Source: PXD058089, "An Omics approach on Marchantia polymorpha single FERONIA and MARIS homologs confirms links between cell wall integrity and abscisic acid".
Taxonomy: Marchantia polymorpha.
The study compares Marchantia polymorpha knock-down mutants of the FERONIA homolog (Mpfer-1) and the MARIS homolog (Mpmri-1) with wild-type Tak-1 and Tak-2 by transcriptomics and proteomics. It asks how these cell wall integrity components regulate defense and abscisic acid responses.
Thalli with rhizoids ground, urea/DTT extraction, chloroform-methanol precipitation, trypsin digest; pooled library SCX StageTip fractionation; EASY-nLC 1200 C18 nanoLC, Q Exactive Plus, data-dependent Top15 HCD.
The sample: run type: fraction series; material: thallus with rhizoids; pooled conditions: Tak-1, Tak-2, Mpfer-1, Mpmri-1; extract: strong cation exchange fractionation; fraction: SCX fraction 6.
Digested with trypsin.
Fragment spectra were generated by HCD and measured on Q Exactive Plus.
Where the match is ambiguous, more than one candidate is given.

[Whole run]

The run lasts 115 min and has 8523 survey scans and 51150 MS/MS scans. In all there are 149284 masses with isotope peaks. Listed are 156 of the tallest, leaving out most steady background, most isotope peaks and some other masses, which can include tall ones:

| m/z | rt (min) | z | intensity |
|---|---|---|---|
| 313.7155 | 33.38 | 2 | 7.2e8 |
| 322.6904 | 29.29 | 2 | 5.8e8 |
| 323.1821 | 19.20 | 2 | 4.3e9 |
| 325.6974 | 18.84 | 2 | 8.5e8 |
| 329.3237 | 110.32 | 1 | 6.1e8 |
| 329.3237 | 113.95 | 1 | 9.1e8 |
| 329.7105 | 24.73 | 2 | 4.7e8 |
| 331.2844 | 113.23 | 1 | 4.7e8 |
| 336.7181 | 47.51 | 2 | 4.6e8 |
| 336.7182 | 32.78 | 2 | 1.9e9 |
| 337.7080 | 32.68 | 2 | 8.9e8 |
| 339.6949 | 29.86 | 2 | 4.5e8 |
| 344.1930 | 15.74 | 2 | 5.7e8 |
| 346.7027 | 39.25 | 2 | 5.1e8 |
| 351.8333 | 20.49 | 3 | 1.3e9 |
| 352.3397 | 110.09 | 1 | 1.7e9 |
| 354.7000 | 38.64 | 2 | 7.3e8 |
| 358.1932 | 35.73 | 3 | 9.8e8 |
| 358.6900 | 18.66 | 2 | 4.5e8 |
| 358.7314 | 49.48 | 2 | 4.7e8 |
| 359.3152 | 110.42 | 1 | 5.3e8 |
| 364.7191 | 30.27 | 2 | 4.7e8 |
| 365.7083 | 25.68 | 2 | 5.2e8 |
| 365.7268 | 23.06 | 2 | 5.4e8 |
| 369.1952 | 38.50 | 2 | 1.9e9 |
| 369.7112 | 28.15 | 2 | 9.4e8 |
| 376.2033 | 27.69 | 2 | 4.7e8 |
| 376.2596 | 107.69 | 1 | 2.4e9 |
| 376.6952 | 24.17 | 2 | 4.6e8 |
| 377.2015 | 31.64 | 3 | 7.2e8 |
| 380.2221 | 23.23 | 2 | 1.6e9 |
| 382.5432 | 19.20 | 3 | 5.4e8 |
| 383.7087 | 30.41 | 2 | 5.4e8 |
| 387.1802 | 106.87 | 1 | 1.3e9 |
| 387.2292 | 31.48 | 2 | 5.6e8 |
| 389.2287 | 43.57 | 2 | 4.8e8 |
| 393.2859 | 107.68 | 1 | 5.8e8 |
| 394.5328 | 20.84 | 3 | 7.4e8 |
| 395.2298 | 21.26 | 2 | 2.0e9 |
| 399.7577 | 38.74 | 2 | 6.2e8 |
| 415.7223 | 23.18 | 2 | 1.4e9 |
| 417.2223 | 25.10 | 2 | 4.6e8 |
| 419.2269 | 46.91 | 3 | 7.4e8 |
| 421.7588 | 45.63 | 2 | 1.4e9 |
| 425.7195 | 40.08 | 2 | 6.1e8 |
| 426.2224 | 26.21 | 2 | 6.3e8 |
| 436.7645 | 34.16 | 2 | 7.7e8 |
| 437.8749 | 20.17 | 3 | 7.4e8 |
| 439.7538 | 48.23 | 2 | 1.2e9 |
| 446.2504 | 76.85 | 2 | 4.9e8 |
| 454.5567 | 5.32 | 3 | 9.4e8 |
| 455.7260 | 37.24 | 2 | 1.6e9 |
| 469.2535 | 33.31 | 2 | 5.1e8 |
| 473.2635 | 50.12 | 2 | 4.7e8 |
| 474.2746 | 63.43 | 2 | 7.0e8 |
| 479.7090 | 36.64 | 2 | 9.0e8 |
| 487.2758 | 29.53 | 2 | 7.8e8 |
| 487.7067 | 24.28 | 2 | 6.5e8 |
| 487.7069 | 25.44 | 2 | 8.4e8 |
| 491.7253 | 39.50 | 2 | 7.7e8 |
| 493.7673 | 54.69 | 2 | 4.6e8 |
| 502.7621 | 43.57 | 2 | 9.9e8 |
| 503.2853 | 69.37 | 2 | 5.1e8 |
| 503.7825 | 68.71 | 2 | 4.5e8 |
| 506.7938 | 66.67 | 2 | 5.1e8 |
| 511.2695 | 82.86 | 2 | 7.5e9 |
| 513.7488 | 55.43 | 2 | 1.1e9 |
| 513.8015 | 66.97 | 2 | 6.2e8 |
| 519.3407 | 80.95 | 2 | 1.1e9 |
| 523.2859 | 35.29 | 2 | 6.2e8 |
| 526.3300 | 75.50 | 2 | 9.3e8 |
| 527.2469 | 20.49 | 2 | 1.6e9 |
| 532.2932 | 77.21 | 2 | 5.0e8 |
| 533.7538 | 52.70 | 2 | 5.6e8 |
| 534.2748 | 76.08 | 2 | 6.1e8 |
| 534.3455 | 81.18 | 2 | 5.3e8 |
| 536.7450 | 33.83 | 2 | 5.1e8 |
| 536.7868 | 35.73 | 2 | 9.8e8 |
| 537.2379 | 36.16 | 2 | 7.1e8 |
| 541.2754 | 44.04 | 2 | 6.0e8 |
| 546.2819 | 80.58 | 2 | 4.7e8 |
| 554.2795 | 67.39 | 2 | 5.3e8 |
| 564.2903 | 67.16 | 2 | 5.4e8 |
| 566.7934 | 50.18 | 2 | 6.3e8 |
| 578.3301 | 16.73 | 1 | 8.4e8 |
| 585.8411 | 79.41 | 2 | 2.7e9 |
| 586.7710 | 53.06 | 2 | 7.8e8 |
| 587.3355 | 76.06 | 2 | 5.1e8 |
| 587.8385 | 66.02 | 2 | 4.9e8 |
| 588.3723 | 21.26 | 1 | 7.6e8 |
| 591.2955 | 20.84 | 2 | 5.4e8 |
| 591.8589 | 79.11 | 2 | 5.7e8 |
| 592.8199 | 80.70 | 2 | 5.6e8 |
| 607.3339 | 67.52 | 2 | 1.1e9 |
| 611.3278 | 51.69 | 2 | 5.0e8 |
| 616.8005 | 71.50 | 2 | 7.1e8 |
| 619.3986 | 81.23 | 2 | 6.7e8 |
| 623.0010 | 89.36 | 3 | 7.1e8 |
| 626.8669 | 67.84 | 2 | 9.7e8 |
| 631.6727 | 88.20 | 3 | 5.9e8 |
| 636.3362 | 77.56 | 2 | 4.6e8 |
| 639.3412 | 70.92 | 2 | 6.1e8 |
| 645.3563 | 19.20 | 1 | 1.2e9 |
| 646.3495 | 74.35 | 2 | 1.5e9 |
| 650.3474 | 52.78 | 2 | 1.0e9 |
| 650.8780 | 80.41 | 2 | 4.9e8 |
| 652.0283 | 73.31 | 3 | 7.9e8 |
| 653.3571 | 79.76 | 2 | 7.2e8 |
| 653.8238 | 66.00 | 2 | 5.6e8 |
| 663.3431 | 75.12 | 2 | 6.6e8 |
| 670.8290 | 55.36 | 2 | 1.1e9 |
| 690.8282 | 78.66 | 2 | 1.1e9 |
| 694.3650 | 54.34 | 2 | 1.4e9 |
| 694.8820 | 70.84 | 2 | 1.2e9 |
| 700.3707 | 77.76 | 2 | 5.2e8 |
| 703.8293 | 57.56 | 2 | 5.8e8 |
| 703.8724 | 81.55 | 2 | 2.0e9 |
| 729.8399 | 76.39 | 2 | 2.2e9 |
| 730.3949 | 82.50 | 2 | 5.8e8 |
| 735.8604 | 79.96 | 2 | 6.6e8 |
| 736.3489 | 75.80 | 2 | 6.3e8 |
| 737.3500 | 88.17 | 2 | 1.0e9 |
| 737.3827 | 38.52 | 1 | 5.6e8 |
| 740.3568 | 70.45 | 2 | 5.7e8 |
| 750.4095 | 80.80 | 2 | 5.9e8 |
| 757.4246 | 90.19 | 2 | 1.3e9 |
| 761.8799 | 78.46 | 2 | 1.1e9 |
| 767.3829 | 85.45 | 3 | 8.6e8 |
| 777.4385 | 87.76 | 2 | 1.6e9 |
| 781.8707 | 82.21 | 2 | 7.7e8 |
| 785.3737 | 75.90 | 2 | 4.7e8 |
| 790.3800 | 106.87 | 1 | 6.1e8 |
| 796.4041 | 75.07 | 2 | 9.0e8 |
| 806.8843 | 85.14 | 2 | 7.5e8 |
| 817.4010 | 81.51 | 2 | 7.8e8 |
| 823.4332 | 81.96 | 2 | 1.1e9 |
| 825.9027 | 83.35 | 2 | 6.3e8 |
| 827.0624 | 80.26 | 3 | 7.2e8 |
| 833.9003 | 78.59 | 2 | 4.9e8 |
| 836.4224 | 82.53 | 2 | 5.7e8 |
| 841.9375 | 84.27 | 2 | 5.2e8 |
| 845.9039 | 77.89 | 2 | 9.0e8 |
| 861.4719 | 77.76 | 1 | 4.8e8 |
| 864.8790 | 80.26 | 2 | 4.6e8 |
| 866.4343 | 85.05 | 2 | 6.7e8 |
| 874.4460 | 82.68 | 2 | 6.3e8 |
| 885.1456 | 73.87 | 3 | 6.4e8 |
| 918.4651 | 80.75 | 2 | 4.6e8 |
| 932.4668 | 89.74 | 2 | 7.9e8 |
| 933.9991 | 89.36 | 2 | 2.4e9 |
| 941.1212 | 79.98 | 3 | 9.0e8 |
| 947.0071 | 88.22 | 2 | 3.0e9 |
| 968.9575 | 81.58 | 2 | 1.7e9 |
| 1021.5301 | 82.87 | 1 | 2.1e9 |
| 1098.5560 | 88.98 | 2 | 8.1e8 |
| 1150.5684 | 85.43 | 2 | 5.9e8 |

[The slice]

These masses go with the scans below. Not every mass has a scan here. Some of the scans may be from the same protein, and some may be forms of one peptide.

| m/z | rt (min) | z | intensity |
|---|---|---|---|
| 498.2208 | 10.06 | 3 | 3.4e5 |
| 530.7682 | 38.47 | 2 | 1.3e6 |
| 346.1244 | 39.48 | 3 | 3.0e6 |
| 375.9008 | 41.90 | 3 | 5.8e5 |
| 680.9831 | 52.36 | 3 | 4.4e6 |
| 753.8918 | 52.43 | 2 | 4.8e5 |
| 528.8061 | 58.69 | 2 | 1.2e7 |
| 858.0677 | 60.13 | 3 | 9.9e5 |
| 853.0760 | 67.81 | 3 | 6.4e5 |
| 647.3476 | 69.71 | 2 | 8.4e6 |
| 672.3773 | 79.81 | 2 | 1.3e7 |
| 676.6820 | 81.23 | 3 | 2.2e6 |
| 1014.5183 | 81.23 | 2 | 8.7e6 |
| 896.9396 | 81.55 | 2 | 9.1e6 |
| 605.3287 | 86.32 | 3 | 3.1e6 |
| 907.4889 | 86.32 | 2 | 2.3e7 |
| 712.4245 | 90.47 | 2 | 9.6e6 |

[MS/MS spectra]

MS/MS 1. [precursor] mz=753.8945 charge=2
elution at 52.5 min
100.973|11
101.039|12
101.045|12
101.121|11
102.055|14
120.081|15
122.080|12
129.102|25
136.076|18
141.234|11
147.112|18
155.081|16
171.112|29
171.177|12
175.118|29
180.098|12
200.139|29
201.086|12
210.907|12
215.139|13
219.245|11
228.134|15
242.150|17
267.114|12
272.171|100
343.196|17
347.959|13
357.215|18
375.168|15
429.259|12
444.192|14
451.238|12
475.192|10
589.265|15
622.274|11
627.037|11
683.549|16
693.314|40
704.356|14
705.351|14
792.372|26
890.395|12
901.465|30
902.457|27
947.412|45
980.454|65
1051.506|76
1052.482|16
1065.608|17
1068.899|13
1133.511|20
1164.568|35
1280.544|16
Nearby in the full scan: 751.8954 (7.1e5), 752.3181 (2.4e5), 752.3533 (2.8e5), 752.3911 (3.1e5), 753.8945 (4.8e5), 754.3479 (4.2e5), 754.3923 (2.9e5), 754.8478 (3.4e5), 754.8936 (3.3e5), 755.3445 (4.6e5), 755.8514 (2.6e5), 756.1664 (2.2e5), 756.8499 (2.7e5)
Assignments: 175.118 (y1+); 622.274 (y6+); 693.314 (y7+); 792.372 (y8+); 980.454 (y10+); 1051.506 (y11+); 1164.568 (y12+); 704.356 (y15++); 171.112 (b2+); 242.150 (b3+); 343.196 (b4+); 102.055 (imm. E)
Top candidate: VAATLASTVASGESSR
ID confidence: 99%
Alternatives: none

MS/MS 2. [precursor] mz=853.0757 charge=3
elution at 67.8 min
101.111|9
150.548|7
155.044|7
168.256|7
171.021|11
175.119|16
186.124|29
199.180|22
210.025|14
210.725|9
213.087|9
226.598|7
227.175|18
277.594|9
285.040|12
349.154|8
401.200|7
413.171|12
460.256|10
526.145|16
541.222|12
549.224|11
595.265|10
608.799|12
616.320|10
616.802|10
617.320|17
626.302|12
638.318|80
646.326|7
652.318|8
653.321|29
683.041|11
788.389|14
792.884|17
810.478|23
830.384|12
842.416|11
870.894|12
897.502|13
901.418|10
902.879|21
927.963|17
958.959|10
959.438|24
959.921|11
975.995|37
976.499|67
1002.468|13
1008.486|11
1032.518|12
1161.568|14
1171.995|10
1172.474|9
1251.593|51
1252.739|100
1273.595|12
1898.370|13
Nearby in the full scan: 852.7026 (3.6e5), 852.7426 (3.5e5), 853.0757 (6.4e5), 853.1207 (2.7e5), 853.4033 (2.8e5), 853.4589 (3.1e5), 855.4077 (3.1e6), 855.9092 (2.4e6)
Assignments: 175.119 (y1+); 830.384 (y7+); 901.418 (y8+); 1002.468 (y9+); 1273.595 (y12+); 792.884 (y15++); 958.959 (y19++); 1008.486 (y20++); 413.171 (b4+); 541.222 (b6+)
Top candidate: APDEGAVGSSTPTIAEATASAHQTMR as its M+1 isotope
ID confidence: 90%
Alternatives: none

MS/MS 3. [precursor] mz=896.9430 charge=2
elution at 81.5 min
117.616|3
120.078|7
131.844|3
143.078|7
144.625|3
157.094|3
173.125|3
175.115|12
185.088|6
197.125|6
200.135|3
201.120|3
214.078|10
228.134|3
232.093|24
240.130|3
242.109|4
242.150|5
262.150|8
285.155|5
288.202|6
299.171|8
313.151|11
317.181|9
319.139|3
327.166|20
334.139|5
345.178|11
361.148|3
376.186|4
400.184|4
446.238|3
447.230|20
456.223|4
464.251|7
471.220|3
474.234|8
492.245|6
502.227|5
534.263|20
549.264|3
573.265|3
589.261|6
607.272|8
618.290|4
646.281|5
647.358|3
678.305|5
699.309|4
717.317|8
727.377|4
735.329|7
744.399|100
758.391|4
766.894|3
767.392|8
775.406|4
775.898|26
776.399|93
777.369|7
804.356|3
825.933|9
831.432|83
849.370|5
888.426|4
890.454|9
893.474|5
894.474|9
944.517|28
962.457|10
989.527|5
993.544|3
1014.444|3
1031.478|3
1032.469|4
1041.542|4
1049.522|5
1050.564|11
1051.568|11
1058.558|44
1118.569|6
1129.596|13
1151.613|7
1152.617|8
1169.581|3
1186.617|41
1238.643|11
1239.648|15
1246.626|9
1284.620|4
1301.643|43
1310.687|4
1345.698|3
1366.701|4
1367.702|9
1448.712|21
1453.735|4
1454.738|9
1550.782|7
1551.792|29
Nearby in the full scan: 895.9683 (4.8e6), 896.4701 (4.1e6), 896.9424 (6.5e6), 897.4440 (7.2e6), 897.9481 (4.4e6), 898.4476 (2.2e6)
Assignments: 262.150 (y2+); 447.230 (y4+); 534.263 (y5+); 744.399 (y7+); 831.432 (y8+); 944.517 (y9+); 1058.558 (y10+); 1129.596 (y11+); 1186.617 (y12+); 1301.643 (y13+); 1448.712 (y14+); 232.093 (b3+); 345.178 (b4+); 492.245 (b5+); 607.272 (b6+); 735.329 (b8+); 849.370 (b9+); 962.457 (b10+); 727.377 (y7-NH3+); 464.251 (y9-NH3++); 1169.581 (y12-NH3+); 1284.620 (y13-NH3+); 327.166 (b4-H2O+); 474.234 (b5-H2O+); 589.261 (b6-H2O+); 646.281 (b7-H2O+); 717.317 (b8-H2O+); 1031.478 (b11-H2O+); 1032.469 (b11-NH3+); 317.181 (a4+); 888.426 (prec-NH3++); 228.134 (int NL); 299.171 (int ANL); 376.186 (int LFD)
Top candidate: SGSLFDGANLSPLSGQSR
ID confidence: 99%
Alternatives: none

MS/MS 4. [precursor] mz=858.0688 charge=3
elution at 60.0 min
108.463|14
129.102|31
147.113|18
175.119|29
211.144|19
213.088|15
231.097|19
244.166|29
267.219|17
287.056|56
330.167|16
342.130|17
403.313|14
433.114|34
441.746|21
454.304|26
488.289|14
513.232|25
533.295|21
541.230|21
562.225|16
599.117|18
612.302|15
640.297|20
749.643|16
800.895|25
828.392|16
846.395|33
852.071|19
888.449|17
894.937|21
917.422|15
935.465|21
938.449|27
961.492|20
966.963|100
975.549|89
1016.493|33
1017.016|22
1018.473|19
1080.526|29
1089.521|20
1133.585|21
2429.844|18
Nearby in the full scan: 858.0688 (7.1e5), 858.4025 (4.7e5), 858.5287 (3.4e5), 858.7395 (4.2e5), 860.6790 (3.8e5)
Assignments: 175.119 (y1+); 846.395 (y7+); 917.422 (y8+); 1018.473 (y9+); 1089.521 (y10+); 800.895 (y15++); 894.937 (y17++); 938.449 (y18++); 966.963 (y19++); 1016.493 (y20++); 1080.526 (y22++); 541.230 (b6+); 640.297 (b7+); 828.392 (y7-H2O+); 513.232 (a6+); 612.302 (a7+); 852.071 (prec-H2O+++); 342.130 (int PDE)
Top candidate: APDEGAVGSSTPTIAEATASAHQTM[+15.9949]R
ID confidence: 90%
Alternatives: none

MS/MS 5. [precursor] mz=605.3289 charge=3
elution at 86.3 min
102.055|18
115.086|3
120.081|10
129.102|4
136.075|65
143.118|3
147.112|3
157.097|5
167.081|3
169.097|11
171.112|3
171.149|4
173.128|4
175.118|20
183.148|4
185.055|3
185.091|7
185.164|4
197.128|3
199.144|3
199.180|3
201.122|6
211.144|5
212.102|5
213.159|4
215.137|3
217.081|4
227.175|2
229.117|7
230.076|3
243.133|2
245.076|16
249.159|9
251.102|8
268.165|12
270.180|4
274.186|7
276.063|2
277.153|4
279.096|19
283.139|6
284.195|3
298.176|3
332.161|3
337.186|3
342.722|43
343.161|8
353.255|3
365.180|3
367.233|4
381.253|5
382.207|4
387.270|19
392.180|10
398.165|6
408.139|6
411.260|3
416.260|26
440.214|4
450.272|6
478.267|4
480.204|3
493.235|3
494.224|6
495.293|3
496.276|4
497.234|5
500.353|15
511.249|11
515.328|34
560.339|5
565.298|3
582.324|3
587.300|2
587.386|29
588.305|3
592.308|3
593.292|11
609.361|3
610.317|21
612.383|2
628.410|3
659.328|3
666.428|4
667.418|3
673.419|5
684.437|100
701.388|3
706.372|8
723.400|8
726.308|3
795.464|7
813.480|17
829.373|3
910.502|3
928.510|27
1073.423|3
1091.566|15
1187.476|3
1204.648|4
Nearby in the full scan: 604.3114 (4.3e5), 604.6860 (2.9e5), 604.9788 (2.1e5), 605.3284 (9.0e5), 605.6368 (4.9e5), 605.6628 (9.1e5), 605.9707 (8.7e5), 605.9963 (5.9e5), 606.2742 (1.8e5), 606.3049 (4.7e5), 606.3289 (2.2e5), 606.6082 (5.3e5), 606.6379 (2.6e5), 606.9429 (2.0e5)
Assignments: 175.118 (y1+); 274.186 (y2+); 387.270 (y3+); 500.353 (y4+); 587.386 (y5+); 684.437 (y6+); 342.722 (y6++); 813.480 (y7+); 928.510 (y8+); 1091.566 (y9+); 1204.648 (y10+); 229.117 (b2+); 343.161 (b3+); 440.214 (b4+); 511.249 (b5+); 610.317 (b6+); 723.400 (b7+); 666.428 (y6-H2O+); 667.418 (y6-NH3+); 795.464 (y7-H2O+); 910.502 (y8-H2O+); 493.235 (b5-H2O+); 494.224 (b5-NH3+); 592.308 (b6-H2O+); 593.292 (b6-NH3+); 706.372 (b7-NH3+); 201.122 (a2+); 582.324 (a6+); 143.118 (int AV-CO); 157.097 (int PS-CO); 167.081 (int PS-H2O); 169.097 (int PA); 171.112 (int AV); 185.091 (int PS); 185.164 (int VL-CO); 199.180 (int IL-CO); 212.102 (int NP); 213.159 (int VL); 217.081 (int DE-CO); 227.175 (int IL); 230.076 (int DN); 245.076 (int DE); 249.159 (int LY-CO); 251.102 (int YD-CO); 268.165 (int PAV); 277.153 (int LY); 279.096 (int YD); 283.139 (int NPA); 284.195 (int AVL); 298.176 (int PSI); 382.207 (int NPAV); 392.180 (int LYD); 398.165 (int DNPA); 408.139 (int YDE); 411.260 (int PSIL); 102.055 (imm. E); 136.075 (imm. Y)
Top candidate: LDNPAVLYDEPSILVR
ID confidence: 99%
Alternatives: none

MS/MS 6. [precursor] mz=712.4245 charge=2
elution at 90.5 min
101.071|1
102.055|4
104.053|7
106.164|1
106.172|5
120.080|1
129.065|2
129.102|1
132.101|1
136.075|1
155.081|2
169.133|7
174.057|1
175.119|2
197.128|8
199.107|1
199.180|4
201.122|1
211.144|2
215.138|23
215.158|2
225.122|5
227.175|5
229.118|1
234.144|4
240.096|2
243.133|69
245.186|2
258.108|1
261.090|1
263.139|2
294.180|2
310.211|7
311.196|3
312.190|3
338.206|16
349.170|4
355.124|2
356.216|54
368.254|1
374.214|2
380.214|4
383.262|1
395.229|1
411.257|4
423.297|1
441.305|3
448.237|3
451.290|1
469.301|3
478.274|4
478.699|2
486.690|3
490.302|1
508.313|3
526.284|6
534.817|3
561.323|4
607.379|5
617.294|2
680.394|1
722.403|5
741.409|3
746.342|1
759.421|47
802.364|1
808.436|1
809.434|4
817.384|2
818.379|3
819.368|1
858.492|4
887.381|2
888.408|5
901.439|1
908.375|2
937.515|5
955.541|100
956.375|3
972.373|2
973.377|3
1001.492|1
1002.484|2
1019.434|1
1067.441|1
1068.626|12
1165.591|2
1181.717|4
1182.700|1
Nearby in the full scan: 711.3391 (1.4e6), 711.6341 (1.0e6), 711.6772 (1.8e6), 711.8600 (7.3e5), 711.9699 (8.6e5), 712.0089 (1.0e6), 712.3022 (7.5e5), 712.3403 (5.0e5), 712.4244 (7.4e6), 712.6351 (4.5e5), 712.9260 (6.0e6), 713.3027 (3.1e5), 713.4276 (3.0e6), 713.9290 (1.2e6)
Assignments: 234.144 (y2+); 349.170 (y3+); 448.237 (y4+); 561.323 (y5+); 759.421 (y7+); 380.214 (y7++); 858.492 (y8+); 955.541 (y9+); 478.274 (y9++); 1068.626 (y10+); 534.817 (y10++); 1181.717 (y11+); 243.133 (b2+); 356.216 (b3+); 469.301 (b4+); 129.102 (y1-H2O+); 741.409 (y7-H2O+); 225.122 (b2-H2O+); 338.206 (b3-H2O+); 451.290 (b4-H2O+); 102.055 (a1+); 215.138 (a2+); 441.305 (a4+); 169.133 (int PV-CO); 197.128 (int PV); 199.107 (int PT); 199.180 (int LL-CO); 211.144 (int LP); 227.175 (int LL); 294.180 (int PVP); 310.211 (int LPV); 312.190 (int PTL); 395.229 (int PVPT); 411.257 (int VPTL); 423.297 (int LLPV); 508.313 (int PVPTL); 526.284 (int PTLVD); 607.379 (int PVPTLV)
Top candidate: ELLLPVPTLVDSK
ID confidence: 99%
Alternatives: none

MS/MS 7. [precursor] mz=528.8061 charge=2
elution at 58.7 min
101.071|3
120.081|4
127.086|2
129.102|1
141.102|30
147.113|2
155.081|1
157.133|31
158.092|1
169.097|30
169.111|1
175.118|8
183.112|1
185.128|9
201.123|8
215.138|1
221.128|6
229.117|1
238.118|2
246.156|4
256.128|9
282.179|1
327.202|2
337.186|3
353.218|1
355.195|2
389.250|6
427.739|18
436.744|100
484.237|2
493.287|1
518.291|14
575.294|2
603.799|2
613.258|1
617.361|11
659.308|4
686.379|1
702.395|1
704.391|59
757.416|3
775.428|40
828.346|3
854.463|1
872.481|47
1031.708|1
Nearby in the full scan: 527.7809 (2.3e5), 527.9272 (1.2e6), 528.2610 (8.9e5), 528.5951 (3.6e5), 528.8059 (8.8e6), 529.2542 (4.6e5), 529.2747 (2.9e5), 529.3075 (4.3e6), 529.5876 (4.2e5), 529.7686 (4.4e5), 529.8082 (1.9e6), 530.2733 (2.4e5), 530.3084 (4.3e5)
Assignments: 175.118 (y1+); 389.250 (y3+); 518.291 (y4+); 617.361 (y5+); 704.391 (y6+); 775.428 (y7+); 872.481 (y8+); 436.744 (y8++); 493.287 (y9++); 185.128 (b2+); 282.179 (b3+); 353.218 (b4+); 158.092 (y1-NH3+); 686.379 (y6-H2O+); 757.416 (y7-H2O+); 854.463 (y8-H2O+); 427.739 (y8-H2O++); 157.133 (a2+); 141.102 (int PA-CO); 169.097 (int PA); 201.123 (int VE-CO); 215.138 (int TL); 229.117 (int VE); 238.118 (int PAS-H2O); 256.128 (int PAS); 355.195 (int PASV); 484.237 (int PASVE)
Top candidate: ALPASVETLR
ID confidence: 99%
Alternatives: none

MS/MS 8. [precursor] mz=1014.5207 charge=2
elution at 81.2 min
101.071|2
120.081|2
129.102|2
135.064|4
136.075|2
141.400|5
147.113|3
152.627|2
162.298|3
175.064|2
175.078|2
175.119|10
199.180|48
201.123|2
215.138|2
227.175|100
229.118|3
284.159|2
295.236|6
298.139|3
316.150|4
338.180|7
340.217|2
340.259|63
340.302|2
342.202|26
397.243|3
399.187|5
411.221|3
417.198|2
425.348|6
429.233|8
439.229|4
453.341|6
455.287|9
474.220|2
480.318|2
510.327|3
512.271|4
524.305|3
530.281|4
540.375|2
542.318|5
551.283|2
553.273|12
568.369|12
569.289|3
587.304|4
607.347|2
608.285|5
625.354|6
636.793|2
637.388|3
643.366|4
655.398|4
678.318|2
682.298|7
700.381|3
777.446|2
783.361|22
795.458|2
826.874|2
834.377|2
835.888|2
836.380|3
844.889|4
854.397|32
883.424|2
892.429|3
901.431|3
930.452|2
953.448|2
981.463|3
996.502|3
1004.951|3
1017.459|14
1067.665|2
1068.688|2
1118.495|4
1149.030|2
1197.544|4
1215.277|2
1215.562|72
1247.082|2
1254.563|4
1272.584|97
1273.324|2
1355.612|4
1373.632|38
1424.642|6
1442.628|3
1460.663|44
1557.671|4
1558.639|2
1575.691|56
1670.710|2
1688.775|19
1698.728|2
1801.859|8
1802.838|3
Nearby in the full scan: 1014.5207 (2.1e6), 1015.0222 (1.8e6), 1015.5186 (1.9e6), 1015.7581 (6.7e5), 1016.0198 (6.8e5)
Assignments: 175.119 (y1+); 338.180 (y2+); 439.229 (y3+); 553.273 (y4+); 783.361 (y6+); 854.397 (y7+); 1017.459 (y8+); 1215.562 (y10+); 608.285 (y10++); 1272.584 (y11+); 636.793 (y11++); 1373.632 (y12+); 1460.663 (y13+); 1575.691 (y14+); 1688.775 (y15+); 844.889 (y15++); 1801.859 (y16+); 901.431 (y16++); 227.175 (b2+); 340.259 (b3+); 453.341 (b4+); 568.369 (b5+); 655.398 (b6+); 836.380 (y7-H2O+); 1197.544 (y10-H2O+); 1254.563 (y11-H2O+); 1355.612 (y12-H2O+); 678.318 (y12-H2O++); 1557.671 (y14-H2O+); 835.888 (y15-H2O++); 892.429 (y16-H2O++); 637.388 (b6-H2O+); 795.458 (b8-H2O+); 199.180 (a2+); 425.348 (a4+); 540.375 (a5+); 201.123 (int LD-CO); 229.118 (int LD); 298.139 (int LDS-H2O); 316.150 (int LDS); 342.202 (int LLD); 417.198 (int LDST); 429.233 (int LLDS); 455.287 (int ILLD); 136.075 (imm. Y)
Top candidate: LILLDSTGPTYATENTYR
ID confidence: 99%
Alternatives: none

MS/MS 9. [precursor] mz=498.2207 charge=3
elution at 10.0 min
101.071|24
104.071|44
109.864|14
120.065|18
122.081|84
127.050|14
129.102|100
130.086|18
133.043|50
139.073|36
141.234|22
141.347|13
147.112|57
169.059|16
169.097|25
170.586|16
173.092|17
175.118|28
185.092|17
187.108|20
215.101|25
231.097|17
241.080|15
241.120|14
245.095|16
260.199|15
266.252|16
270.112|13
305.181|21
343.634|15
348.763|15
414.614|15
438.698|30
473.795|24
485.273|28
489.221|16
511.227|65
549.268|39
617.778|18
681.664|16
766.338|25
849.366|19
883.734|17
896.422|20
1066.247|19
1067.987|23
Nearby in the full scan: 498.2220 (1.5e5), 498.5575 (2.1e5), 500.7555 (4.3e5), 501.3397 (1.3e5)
Assignments: none
Top candidate: no confident match

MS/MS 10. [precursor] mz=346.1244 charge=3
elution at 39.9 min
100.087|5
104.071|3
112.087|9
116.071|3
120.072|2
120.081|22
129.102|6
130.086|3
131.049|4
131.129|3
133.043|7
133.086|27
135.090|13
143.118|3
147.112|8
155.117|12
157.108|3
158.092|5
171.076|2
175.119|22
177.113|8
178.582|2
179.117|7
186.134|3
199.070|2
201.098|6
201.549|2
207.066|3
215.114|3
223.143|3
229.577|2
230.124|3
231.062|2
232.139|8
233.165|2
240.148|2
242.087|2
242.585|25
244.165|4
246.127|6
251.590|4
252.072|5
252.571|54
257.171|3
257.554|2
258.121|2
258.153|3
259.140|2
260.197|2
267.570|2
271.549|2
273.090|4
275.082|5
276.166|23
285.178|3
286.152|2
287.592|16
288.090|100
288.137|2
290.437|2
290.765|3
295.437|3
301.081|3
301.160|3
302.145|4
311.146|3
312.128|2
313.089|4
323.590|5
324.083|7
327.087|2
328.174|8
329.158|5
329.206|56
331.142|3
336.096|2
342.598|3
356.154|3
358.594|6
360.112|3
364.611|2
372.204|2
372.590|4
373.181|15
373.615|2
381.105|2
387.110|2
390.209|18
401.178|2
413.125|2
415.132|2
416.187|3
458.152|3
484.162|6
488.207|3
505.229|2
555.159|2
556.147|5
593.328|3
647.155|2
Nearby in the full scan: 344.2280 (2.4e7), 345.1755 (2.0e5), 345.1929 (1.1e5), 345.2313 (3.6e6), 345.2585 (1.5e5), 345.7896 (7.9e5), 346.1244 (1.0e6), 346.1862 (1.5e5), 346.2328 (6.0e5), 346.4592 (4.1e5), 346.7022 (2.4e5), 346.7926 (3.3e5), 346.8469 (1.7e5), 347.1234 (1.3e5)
Assignments: none
Top candidate: none found

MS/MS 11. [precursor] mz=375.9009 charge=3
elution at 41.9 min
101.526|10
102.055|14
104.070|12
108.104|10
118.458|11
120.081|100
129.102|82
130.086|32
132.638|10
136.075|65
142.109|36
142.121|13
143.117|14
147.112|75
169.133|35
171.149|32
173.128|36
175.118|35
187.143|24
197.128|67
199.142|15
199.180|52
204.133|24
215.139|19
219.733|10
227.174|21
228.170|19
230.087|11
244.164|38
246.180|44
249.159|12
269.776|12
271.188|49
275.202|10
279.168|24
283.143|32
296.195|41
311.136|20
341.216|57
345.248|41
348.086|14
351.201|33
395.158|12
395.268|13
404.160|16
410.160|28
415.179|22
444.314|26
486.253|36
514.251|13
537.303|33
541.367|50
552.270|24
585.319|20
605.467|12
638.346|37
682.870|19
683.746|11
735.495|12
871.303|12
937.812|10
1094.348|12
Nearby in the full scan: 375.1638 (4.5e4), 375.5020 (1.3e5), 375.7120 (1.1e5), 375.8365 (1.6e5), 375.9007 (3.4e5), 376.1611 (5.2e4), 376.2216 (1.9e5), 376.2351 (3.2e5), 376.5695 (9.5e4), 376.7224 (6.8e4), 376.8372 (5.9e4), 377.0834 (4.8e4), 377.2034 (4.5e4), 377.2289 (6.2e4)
Assignments: 147.112 (y1+); 246.180 (y2+); 345.248 (y3+); 173.128 (y3++); 444.314 (y4+); 541.367 (y5+); 271.188 (y5++); 228.170 (b2+); 486.253 (b4+); 585.319 (b5+); 129.102 (y1-H2O+); 130.086 (y1-NH3+); 296.195 (int VPV); 102.055 (imm. E)
Top candidate: VKEEVPVVVK
ID confidence: 99%
Alternatives: none

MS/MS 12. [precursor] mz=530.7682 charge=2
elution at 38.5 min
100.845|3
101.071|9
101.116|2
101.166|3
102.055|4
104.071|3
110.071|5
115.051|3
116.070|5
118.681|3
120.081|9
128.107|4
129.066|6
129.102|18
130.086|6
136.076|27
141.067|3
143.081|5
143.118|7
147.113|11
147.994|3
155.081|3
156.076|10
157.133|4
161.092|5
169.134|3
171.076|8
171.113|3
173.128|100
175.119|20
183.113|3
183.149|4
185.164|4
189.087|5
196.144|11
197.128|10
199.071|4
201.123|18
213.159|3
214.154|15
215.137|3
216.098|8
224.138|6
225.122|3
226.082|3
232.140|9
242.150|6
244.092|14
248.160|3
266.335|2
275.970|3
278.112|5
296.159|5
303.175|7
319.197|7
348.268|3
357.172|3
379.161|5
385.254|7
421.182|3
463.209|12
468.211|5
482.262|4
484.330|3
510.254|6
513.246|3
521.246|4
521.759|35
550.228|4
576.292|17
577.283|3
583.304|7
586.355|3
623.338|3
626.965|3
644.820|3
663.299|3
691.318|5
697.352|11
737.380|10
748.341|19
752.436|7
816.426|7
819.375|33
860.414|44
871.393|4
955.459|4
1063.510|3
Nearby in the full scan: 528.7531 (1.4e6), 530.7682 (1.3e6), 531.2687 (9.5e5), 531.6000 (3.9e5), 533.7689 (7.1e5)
Assignments: 175.119 (y1+); 232.140 (y2+); 303.175 (y3+); 463.209 (y4+); 576.292 (y5+); 691.318 (y6+); 748.341 (y7+); 819.375 (y8+); 242.150 (b2+); 224.138 (b2-H2O+); 225.122 (b2-NH3+); 296.159 (b3-NH3+); 468.211 (b5-NH3+); 101.071 (a1+); 214.154 (a2+); 521.759 (prec-H2O++); 244.092 (int AGD)
Top candidate: QLAGDLC[+57.0215]AGR
ID confidence: 90%
Alternatives: none

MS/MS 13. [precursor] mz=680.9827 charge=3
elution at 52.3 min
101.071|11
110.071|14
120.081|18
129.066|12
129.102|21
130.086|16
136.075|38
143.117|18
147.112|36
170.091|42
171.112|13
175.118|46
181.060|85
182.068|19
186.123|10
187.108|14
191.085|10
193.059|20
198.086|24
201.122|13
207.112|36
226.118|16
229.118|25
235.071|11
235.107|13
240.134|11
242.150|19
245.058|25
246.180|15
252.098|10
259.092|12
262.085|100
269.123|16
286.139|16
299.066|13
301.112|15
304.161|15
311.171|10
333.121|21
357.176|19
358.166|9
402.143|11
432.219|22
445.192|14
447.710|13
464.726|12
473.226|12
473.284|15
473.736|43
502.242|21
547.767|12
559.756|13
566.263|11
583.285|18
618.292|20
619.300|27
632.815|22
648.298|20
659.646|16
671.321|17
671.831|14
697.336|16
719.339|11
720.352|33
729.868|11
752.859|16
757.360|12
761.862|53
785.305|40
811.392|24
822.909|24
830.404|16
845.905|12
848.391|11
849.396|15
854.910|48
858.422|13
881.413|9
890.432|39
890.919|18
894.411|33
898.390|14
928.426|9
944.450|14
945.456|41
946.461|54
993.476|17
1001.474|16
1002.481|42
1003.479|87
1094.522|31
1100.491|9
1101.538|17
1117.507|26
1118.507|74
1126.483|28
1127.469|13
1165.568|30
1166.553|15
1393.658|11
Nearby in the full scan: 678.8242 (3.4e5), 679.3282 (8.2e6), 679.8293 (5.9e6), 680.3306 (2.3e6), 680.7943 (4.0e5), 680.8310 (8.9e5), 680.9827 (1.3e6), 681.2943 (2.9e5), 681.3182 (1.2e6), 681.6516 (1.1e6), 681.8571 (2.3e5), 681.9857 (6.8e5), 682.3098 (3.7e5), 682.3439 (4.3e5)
Assignments: 147.112 (y1+); 246.180 (y2+); 757.360 (y6+); 894.411 (y7+); 447.710 (y7++); 993.476 (y8+); 1094.522 (y9+); 547.767 (y9++); 1165.568 (y10+); 583.285 (y10++); 632.815 (y11++); 1393.658 (y12+); 697.336 (y12++); 761.862 (y13++); 811.392 (y14++); 854.910 (y15++); 890.432 (y16++); 262.085 (b2+); 333.121 (b3+); 898.390 (b16++); 129.102 (y1-H2O+); 130.086 (y1-NH3+); 752.859 (y13-H2O++); 822.909 (y15-CH4SO++); 845.905 (y15-H2O++); 881.413 (y16-H2O++); 198.086 (b2-CH4SO+); 245.058 (b2-NH3+); 269.123 (b3-CH4SO+); 402.143 (b4-H2O+); 659.646 (prec-CH4SO+++); 445.192 (int SVEE); 110.071 (imm. H); 136.075 (imm. Y)
Top candidate: NM[+15.9949]ASVEEVATVHNM[+15.9949]SYVK
ID confidence: 99%
Alternatives: none

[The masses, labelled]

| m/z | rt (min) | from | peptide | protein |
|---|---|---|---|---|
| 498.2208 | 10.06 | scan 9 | unassigned | - |
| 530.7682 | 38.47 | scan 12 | QLAGDLC[+57.0215]AGR | Histone deacetylase domain-containing protein (A0AAF6AKA0) |
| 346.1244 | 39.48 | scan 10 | unassigned | - |
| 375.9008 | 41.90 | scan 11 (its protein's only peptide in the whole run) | VKEEVPVVVK | DNA-directed RNA polymerase III subunit RPC5 (A0A176VJC8) (rests on one peptide) |
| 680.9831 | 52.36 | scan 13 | NM[+15.9949]ASVEEVATVHNM[+15.9949]SYVK | Histone deacetylase domain-containing protein (A0AAF6AKA0) |
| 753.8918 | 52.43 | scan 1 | VAATLASTVASGESSR | Mitochondrial carrier protein (A0AAF6ATZ6) |
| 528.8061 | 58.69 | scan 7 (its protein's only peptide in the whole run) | ALPASVETLR | Uncharacterized protein (A0AAF6B4H5) (rests on one peptide) |
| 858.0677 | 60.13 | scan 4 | APDEGAVGSSTPTIAEATASAHQTM[+15.9949]R | Mitochondrial carrier protein (A0AAF6ATZ6) |
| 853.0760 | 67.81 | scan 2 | APDEGAVGSSTPTIAEATASAHQTMR as its M+1 isotope | Mitochondrial carrier protein (A0AAF6ATZ6) |
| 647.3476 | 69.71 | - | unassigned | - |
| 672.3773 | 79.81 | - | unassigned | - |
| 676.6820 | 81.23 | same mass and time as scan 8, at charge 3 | LILLDSTGPTYATENTYR | Histone deacetylase domain-containing protein (A0AAF6AKA0) |
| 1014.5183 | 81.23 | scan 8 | LILLDSTGPTYATENTYR | Histone deacetylase domain-containing protein (A0AAF6AKA0) |
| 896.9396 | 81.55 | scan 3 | SGSLFDGANLSPLSGQSR | Histone deacetylase domain-containing protein (A0AAF6AKA0) |
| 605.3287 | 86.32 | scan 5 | LDNPAVLYDEPSILVR | Histone deacetylase domain-containing protein (A0AAF6AKA0) |
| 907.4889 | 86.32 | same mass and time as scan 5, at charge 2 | LDNPAVLYDEPSILVR | Histone deacetylase domain-containing protein (A0AAF6AKA0) |
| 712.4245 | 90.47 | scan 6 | ELLLPVPTLVDSK | Histone deacetylase domain-containing protein (A0AAF6AKA0) |

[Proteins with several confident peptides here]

- Scans 1, 2 and 4: 2 peptides of Mitochondrial carrier protein (Mp_1g24790, A0AAF6ATZ6). These scans cover residues 25-66 of its 369 residues.
- Scans 3, 5, 6, 8, 12 and 13: 6 peptides of Histone deacetylase domain-containing protein (Mp_1g01300, A0AAF6AKA0). These scans cover residues 70-87, 91-103, 154-171, 185-202, 391-400 and 435-450 of its 462 residues.